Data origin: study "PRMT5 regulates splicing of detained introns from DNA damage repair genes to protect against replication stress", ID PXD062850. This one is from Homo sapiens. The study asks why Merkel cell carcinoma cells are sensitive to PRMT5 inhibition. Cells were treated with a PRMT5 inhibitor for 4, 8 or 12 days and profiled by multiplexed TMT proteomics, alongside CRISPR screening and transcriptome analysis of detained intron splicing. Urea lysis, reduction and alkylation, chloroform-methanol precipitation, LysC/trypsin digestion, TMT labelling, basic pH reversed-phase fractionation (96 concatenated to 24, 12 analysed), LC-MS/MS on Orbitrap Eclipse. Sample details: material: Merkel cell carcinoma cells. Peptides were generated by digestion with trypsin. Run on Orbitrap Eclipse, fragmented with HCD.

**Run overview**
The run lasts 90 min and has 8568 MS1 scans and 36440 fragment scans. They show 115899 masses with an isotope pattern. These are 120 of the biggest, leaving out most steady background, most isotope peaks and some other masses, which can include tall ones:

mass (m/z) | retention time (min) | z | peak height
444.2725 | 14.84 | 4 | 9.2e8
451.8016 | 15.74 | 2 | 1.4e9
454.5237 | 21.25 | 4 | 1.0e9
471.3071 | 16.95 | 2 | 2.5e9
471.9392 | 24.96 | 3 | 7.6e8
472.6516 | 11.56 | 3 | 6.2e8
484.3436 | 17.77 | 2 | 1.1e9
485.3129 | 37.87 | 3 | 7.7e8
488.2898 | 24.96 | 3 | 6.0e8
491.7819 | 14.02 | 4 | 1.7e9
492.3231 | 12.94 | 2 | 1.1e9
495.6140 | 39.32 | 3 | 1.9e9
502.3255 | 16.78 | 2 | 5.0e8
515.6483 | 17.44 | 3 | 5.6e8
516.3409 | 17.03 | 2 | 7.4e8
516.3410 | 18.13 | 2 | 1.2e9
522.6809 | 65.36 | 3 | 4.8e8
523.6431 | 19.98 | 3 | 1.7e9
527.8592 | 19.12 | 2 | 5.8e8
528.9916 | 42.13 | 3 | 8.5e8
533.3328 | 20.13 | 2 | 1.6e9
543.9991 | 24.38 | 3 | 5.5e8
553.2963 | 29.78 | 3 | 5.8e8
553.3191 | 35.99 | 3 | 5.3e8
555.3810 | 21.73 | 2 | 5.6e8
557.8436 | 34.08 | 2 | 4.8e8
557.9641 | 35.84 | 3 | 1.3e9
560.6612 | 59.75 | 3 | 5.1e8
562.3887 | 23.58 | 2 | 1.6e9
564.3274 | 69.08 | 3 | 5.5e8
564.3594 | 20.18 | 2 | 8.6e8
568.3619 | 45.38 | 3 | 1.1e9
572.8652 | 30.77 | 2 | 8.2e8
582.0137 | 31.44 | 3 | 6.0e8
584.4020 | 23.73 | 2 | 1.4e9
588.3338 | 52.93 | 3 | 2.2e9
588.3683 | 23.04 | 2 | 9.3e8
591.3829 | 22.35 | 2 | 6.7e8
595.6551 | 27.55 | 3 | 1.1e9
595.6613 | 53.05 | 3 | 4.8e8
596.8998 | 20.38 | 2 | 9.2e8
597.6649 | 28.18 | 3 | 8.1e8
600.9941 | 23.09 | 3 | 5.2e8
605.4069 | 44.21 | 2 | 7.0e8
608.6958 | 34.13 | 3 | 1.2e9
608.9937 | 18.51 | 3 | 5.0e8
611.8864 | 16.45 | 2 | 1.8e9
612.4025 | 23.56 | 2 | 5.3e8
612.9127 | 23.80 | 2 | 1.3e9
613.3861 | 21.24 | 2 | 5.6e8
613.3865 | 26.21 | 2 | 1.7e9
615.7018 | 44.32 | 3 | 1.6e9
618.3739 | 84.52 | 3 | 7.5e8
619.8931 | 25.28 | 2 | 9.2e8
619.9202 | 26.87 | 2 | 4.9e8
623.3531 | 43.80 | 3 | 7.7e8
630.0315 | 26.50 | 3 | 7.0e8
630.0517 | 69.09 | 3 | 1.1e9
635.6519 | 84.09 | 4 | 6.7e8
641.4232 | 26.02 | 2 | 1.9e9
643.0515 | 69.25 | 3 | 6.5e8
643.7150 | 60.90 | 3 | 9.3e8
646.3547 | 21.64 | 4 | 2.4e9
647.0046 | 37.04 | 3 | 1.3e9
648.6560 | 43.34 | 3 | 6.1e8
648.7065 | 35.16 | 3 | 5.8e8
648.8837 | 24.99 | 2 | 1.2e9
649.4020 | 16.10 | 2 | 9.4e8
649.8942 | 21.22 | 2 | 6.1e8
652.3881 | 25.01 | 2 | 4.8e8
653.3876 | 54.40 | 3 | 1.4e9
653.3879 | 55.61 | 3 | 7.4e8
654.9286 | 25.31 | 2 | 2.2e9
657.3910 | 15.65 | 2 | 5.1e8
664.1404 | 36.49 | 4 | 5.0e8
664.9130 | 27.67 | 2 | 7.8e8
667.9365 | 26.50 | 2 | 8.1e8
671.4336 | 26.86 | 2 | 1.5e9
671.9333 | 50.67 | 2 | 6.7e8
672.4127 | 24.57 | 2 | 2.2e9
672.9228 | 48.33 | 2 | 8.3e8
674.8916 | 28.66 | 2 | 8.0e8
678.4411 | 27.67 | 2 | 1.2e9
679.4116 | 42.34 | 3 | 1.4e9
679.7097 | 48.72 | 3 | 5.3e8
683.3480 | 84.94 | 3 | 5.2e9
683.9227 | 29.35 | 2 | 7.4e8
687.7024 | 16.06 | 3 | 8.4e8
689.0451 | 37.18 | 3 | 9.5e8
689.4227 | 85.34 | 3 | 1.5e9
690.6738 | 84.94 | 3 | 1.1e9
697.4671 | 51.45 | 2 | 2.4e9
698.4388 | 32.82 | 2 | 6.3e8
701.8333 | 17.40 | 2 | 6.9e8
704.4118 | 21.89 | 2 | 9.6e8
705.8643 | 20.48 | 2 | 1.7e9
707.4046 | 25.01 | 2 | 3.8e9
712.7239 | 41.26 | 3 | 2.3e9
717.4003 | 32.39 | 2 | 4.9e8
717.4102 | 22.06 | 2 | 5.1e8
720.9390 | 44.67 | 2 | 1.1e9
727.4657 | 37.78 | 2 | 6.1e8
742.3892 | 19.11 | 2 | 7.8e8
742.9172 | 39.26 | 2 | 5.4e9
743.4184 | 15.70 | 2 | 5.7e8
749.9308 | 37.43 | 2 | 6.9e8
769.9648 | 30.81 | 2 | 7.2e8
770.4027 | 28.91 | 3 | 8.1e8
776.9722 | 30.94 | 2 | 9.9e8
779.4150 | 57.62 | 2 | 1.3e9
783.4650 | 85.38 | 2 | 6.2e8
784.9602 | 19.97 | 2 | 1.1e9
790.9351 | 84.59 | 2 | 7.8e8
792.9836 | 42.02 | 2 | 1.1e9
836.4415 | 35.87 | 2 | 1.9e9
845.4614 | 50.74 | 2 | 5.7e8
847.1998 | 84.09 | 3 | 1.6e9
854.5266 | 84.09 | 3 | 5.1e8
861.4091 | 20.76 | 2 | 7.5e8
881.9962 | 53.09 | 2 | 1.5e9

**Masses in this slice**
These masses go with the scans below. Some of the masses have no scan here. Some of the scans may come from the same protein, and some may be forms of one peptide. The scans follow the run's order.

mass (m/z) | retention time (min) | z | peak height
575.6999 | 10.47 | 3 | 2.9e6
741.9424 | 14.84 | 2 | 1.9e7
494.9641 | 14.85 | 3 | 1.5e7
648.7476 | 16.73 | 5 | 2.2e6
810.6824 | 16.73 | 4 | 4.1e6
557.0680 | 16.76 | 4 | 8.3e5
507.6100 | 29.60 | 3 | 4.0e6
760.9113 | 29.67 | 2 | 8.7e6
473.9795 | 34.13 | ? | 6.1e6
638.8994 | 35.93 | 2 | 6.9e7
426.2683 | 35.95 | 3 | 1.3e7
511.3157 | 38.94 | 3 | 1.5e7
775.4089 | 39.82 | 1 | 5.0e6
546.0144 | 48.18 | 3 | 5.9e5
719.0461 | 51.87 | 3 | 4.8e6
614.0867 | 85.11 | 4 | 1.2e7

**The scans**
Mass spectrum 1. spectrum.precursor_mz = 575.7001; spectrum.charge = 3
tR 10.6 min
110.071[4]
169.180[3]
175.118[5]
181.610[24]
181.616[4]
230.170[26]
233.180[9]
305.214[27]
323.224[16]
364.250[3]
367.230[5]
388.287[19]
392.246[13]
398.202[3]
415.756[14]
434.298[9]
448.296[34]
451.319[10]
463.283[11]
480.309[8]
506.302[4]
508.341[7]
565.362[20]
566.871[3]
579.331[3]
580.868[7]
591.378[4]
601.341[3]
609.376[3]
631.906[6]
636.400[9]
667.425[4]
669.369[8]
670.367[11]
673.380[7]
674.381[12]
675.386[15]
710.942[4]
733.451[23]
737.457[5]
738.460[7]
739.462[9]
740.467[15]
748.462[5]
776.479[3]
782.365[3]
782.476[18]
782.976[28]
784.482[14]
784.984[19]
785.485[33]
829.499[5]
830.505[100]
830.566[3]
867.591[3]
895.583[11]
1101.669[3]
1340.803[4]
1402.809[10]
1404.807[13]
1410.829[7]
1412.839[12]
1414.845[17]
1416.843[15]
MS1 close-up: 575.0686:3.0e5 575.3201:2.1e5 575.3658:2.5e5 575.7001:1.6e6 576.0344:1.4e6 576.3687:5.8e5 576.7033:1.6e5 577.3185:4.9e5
Match: (tmtpro)-SAK(tmtpro)PPAGGK(tmtpro)
Match confidence: 99%
Explained peaks: 451.319 [y1 +K(tmtpro)], 508.341 [y2 +G], 565.362 [y3 +G], 636.400 [y4 +A], 733.451 [y5 +P], 367.230 [y5^2+], 830.505 [y6 +P], 415.756 [y6^2+], 631.906 [y7^2+ +K(tmtpro)], 667.425 [y8^2+ +A], 392.246 [b1 +(tmtpro)-S], 463.283 [b2 +A], 895.583 [b3 +K(tmtpro)], 448.296 [b3^2+], 580.868 [b6^2+ +PPA], 609.376 [b7^2+ +G], 364.250 [a1], 867.591 [a3], 305.214 [intact tag]

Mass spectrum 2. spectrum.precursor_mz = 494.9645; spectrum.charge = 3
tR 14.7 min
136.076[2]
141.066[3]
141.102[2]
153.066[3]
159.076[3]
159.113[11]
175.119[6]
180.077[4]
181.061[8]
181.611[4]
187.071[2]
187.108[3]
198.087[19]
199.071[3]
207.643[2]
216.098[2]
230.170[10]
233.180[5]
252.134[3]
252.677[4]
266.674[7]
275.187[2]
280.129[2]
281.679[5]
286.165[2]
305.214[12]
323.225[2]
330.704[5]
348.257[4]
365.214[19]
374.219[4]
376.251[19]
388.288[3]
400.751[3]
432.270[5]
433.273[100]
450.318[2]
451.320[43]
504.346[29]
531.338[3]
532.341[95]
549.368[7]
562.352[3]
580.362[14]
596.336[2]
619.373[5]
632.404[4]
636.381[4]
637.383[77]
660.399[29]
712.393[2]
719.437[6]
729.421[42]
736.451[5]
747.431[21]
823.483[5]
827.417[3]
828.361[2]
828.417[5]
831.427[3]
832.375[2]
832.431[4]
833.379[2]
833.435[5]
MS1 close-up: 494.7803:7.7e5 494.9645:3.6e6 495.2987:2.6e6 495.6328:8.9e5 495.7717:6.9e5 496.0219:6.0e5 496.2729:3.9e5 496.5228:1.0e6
Match: (tmtpro)-AGVQSVGEK(tmtpro)
Match confidence: 99%
Explained peaks: 451.320 [y1 +K(tmtpro)], 580.362 [y2 +E], 637.383 [y3 +G], 736.451 [y4 +V], 823.483 [y5 +S], 376.251 [b1 +(tmtpro)-A], 433.273 [b2 +G], 532.341 [b3 +V], 660.399 [b4 +Q], 747.431 [b5 +S], 562.352 [y2-18], 281.679 [y2-18^2+], 619.373 [y3-18], 729.421 [b5-18], 348.257 [a1], 504.346 [a3], 632.404 [a4], 719.437 [a5], 159.076 [int GE-28], 159.113 [int SV-28], 187.071 [int GE], 187.108 [int SV], 198.087 [int QS-18], 216.098 [int QS], 305.214 [intact tag]

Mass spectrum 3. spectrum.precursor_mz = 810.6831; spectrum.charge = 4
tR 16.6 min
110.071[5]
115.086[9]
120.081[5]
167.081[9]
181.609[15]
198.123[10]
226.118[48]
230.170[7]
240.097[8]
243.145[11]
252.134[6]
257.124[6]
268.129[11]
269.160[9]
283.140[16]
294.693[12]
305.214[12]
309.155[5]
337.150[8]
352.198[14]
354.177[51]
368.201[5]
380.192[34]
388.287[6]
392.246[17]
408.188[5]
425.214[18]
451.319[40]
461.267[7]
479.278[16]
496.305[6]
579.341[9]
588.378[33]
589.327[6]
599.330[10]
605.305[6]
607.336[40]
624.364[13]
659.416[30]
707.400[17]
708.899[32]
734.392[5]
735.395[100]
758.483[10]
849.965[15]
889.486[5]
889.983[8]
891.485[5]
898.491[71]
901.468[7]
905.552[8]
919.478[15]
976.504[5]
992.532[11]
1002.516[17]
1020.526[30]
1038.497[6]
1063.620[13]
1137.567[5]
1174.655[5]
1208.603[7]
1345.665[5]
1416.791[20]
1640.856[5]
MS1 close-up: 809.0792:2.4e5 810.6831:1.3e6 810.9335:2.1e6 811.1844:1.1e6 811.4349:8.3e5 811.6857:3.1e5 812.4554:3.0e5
Match: (tmtpro)-SSQQPSTPQQAPPGQPQQGTFVAHK(tmtpro)
Match confidence: 99%
Explained peaks: 451.319 [y1 +K(tmtpro)], 588.378 [y2 +H], 294.693 [y2^2+], 659.416 [y3 +A], 758.483 [y4 +V], 905.552 [y5 +F], 1063.620 [y7 +GT], 1416.791 [y10 +PQQ], 708.899 [y10^2+], 849.965 [y13^2+ +PGQ], 898.491 [y14^2+ +P], 599.330 [y14^3+], 392.246 [b1 +(tmtpro)-S], 479.278 [b2 +S], 607.336 [b3 +Q], 735.395 [b4 +Q], 919.478 [b6 +PS], 1020.526 [b7 +T], 1174.655 [y8-17], 889.486 [y14-18^2+], 889.983 [y14-17^2+], 461.267 [b2-18], 589.327 [b3-18], 901.468 [b6-18], 1002.516 [b7-18], 579.341 [a3], 707.400 [a4], 891.485 [a6], 992.532 [a7], 198.123 [int QP-28], 226.118 [int QP], 252.134 [int PPG], 257.124 [int QQ], 283.140 [int PGQ], 354.177 [int QQP], 380.192 [int PPGQ], 425.214 [int PQQA], 605.305 [int PPGQPQ], 110.071 [Imm-H], 120.081 [Imm-F], 305.214 [intact tag]

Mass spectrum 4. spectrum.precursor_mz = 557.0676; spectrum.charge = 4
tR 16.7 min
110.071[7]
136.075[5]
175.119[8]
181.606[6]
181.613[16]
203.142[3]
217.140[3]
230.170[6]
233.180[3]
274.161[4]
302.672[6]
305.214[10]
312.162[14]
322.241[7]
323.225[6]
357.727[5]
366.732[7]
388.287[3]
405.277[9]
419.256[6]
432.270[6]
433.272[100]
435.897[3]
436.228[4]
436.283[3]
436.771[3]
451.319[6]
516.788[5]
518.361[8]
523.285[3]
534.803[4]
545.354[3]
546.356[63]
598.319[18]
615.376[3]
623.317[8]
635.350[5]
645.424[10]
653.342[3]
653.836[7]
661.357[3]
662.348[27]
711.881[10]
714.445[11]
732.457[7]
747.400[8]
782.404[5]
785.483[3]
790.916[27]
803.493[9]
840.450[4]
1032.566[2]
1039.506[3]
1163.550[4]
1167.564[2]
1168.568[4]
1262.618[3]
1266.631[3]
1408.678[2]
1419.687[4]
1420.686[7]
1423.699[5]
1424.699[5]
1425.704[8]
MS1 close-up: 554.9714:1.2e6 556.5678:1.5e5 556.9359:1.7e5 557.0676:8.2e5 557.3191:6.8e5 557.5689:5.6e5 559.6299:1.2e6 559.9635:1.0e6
Match: (tmtpro)-QIVSAVQYC(cam)HQK(tmtpro)R
Match confidence: 99%
Explained peaks: 175.119 [y1 +R], 203.142 [y2^3+ +K(tmtpro)], 436.771 [y4^2+ +HQ], 1032.566 [y5 +C(cam)], 516.788 [y5^2+], 598.319 [y6^2+ +Y], 662.348 [y7^2+ +Q], 711.881 [y8^2+ +V], 747.400 [y9^2+ +A], 790.916 [y10^2+ +S], 840.450 [y11^2+ +V], 433.272 [b1 +(tmtpro)-Q], 546.356 [b2 +I], 645.424 [b3 +V], 732.457 [b4 +S], 803.493 [b5 +A], 653.836 [y7-17^2+], 782.404 [y10-17^2+], 714.445 [b4-18], 785.483 [b5-18], 405.277 [a1], 518.361 [a2], 110.071 [Imm-H], 136.075 [Imm-Y], 305.214 [intact tag]

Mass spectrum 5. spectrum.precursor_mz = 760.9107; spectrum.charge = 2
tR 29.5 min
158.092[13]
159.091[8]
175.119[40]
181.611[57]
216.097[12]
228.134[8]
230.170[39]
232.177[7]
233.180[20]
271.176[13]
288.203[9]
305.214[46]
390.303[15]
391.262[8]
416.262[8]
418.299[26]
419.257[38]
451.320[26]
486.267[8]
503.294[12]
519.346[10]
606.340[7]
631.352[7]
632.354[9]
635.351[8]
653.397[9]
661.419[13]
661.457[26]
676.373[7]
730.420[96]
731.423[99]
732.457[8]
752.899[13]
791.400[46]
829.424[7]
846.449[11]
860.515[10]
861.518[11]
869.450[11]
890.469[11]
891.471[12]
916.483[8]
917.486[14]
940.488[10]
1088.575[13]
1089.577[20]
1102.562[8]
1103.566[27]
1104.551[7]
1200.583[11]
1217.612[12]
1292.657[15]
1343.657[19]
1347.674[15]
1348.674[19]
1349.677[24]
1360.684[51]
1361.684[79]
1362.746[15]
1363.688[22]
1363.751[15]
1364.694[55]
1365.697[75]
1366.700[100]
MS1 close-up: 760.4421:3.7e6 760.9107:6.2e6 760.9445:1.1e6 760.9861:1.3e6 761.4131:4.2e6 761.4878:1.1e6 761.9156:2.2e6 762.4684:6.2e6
Match: (tmtpro)-NWADVQSQLR
Match confidence: 99%
Explained peaks: 175.119 [y1 +R], 288.203 [y2 +L], 416.262 [y3 +Q], 503.294 [y4 +S], 631.352 [y5 +Q], 730.420 [y6 +V], 916.483 [y8 +AD], 1102.562 [y9 +W], 419.257 [b1 +(tmtpro)-N], 676.373 [b3 +WA], 791.400 [b4 +D], 890.469 [b5 +V], 158.092 [y1-17], 271.176 [y2-17], 486.267 [y4-17], 391.262 [a1], 159.091 [Imm-W], 305.214 [intact tag], 891.471 [b5 isotope]

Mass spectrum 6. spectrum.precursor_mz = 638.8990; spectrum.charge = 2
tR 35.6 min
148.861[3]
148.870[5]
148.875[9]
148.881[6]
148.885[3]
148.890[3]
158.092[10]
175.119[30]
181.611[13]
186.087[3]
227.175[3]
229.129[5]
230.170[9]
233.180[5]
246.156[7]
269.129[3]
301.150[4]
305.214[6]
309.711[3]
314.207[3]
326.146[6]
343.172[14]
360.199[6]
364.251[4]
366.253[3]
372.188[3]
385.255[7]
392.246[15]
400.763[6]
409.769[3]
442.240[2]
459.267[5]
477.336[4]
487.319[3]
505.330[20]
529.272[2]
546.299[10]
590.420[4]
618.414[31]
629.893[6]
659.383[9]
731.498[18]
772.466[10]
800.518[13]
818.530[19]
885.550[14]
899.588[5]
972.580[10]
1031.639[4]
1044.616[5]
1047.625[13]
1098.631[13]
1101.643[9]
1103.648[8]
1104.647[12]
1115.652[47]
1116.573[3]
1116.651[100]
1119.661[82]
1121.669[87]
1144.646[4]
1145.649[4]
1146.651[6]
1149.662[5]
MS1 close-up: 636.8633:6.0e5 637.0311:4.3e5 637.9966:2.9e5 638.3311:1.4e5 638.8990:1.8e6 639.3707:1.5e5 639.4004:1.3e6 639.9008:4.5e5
Match: (tmtpro)-SLLLSVNAR
Match confidence: 99%
Explained peaks: 175.119 [y1 +R], 246.156 [y2 +A], 360.199 [y3 +N], 459.267 [y4 +V], 546.299 [y5 +S], 659.383 [y6 +L], 772.466 [y7 +L], 885.550 [y8 +L], 392.246 [b1 +(tmtpro)-S], 505.330 [b2 +L], 618.414 [b3 +L], 731.498 [b4 +L], 818.530 [b5 +S], 1031.639 [b7 +VN], 158.092 [y1-17], 229.129 [y2-17], 343.172 [y3-17], 442.240 [y4-17], 529.272 [y5-17], 487.319 [b2-18], 800.518 [b5-18], 899.588 [b6-18], 364.251 [a1], 477.336 [a2], 590.420 [a3], 629.893 [prec-18^2+], 301.150 [int SVN], 314.207 [int LLS], 372.188 [int SVNA], 305.214 [intact tag]

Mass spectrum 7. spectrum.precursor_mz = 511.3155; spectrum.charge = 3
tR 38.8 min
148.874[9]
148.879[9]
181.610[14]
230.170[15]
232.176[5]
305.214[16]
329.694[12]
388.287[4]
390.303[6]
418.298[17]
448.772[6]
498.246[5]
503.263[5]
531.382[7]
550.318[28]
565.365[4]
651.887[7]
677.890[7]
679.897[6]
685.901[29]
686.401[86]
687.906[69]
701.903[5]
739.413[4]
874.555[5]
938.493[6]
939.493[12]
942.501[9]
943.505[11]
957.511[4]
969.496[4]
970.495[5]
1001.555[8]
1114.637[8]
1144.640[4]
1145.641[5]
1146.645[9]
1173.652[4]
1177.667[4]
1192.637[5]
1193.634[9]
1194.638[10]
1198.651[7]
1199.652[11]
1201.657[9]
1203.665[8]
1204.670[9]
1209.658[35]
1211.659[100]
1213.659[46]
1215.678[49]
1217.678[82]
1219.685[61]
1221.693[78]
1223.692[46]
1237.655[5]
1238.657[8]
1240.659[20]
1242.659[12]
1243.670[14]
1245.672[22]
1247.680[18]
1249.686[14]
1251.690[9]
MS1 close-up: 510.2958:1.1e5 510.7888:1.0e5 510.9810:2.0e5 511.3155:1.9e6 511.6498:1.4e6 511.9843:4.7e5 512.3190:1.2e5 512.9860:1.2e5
Match: not identified

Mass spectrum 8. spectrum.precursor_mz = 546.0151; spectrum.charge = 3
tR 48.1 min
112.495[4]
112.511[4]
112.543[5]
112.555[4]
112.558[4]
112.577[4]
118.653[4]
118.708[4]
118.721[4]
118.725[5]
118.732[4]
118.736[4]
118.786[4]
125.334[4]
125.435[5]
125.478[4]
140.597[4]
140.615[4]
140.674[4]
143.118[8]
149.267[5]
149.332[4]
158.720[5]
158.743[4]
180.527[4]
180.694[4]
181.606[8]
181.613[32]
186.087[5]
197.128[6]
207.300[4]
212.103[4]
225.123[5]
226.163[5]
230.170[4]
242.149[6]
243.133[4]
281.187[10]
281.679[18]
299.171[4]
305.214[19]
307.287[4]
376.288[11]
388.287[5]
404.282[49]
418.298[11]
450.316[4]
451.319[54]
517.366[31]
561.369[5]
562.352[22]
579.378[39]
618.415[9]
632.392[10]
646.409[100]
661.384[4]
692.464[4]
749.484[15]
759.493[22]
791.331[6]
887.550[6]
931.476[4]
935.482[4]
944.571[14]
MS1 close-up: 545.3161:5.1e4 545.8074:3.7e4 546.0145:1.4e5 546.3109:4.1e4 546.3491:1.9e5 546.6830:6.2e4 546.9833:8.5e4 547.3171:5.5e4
Match: (tmtpro)-VLELQGLQK(tmtpro)
Match confidence: 99%
Explained peaks: 451.319 [y1 +K(tmtpro)], 226.163 [y1^2+], 579.378 [y2 +Q], 692.464 [y3 +L], 749.484 [y4 +G], 404.282 [b1 +(tmtpro)-V], 517.366 [b2 +L], 646.409 [b3 +E], 759.493 [b4 +L], 887.550 [b5 +Q], 944.571 [b6 +G], 561.369 [y2-18], 562.352 [y2-17], 281.679 [y2-17^2+], 376.288 [a1], 618.415 [a3], 186.087 [int QG], 225.123 [int LE-18], 242.149 [int LQ], 243.133 [int LE], 299.171 [int LQG], 305.214 [intact tag]

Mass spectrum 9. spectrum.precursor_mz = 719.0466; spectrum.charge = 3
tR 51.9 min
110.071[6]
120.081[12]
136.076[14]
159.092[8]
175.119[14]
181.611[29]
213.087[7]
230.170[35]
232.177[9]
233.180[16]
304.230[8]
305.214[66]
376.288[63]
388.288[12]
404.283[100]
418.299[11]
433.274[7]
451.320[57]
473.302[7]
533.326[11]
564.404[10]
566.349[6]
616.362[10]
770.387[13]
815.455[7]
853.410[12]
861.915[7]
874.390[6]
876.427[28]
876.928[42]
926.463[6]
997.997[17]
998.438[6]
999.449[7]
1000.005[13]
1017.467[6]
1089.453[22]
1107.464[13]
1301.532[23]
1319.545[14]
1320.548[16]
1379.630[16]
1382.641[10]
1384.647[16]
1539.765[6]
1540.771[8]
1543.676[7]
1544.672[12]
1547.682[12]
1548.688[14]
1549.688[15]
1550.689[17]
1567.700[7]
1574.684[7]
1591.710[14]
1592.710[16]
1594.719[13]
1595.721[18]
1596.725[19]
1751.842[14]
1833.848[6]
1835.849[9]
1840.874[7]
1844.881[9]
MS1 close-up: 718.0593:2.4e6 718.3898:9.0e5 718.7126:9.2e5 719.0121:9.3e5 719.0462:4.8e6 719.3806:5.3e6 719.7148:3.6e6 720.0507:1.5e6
Match: unassigned

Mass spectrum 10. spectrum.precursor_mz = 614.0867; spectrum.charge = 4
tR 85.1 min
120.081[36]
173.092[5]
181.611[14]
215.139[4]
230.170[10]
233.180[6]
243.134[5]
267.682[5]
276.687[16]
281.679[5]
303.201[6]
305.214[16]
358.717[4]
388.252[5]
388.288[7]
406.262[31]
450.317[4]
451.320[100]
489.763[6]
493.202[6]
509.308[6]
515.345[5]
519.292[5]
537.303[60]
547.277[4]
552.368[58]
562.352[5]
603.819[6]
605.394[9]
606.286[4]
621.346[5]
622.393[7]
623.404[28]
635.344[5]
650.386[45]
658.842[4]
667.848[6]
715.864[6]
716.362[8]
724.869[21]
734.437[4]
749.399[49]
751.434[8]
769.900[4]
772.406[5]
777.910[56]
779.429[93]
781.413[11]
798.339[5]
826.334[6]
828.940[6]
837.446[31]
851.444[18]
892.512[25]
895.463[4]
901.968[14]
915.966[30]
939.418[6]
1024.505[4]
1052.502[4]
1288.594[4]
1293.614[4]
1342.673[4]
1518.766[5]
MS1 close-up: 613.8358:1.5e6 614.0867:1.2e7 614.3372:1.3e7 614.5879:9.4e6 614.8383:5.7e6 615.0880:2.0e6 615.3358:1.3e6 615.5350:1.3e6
Match: (tmtpro)-TMLELLNQLDGFEATK(tmtpro) plus a sodium ion in place of a proton (+21.982 Da), site not determined
Match confidence: 90%
Explained peaks: 451.320 [y1 +K(tmtpro)], 552.368 [y2 +T], 276.687 [y2^2+], 623.404 [y3 +A], 547.277 [y7^2+], 603.819 [y8^2+ +L], 667.848 [y9^2+ +Q], 724.869 [y10^2+ +N], 781.413 [y11^2+ +L], 406.262 [b1 +(tmtpro)-T], 537.303 [b2 +M], 650.386 [b3 +L], 779.429 [b4 +E], 892.512 [b5 +L], 267.682 [y2-18^2+], 605.394 [y3-18], 303.201 [y3-18^2+], 734.437 [y4-18], 658.842 [y9-18^2+], 715.864 [y10-18^2+], 716.362 [y10-17^2+], 772.406 [y11-18^2+], 519.292 [b2-18], 509.308 [a2], 622.393 [a3], 751.434 [a4], 173.092 [int AT], 215.139 [int LE-28], 243.134 [int LE], 493.202 [int NQLD(na)], 120.081 [Imm-F], 305.214 [intact tag]

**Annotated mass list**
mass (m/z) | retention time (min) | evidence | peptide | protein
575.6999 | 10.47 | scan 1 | (tmtpro)-SAK(tmtpro)PPAGGK(tmtpro) | ZC3H18
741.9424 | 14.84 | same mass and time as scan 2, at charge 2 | (tmtpro)-AGVQSVGEK(tmtpro) | ZC3H18
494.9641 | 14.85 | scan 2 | (tmtpro)-AGVQSVGEK(tmtpro) | ZC3H18
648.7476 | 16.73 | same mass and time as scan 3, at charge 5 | (tmtpro)-SSQQPSTPQQAPPGQPQQGTFVAHK(tmtpro) | ZC3H18
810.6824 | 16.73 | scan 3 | (tmtpro)-SSQQPSTPQQAPPGQPQQGTFVAHK(tmtpro) | ZC3H18
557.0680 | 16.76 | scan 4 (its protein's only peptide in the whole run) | (tmtpro)-QIVSAVQYC(cam)HQK(tmtpro)R | MARK3 (rests on one peptide)
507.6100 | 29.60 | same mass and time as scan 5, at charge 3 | (tmtpro)-NWADVQSQLR | SEC23B
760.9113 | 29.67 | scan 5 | (tmtpro)-NWADVQSQLR | SEC23B
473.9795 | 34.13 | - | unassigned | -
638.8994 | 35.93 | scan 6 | (tmtpro)-SLLLSVNAR | GANAB
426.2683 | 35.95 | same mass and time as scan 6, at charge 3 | (tmtpro)-SLLLSVNAR | GANAB
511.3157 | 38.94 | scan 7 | unassigned | -
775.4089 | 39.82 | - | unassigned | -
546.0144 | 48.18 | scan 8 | (tmtpro)-VLELQGLQK(tmtpro) | GANAB
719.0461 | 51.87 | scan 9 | unassigned | -
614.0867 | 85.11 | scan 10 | (tmtpro)-TMLELLNQLDGFEATK(tmtpro) with a sodium ion in place of a proton (+21.982 Da); the site is not settled | PSMC5

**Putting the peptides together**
- Scans 1, 2 and 3: 3 peptides of Zinc finger CCCH domain-containing protein 18 (ZC3H18, Q86VM9). These scans cover residues 169-177 and 781-814 of its 953 residues.
- Scans 6 and 8: 2 peptides of Neutral alpha-glucosidase AB (GANAB, Q14697). These scans cover residues 88-96 and 165-173 of its 944 residues.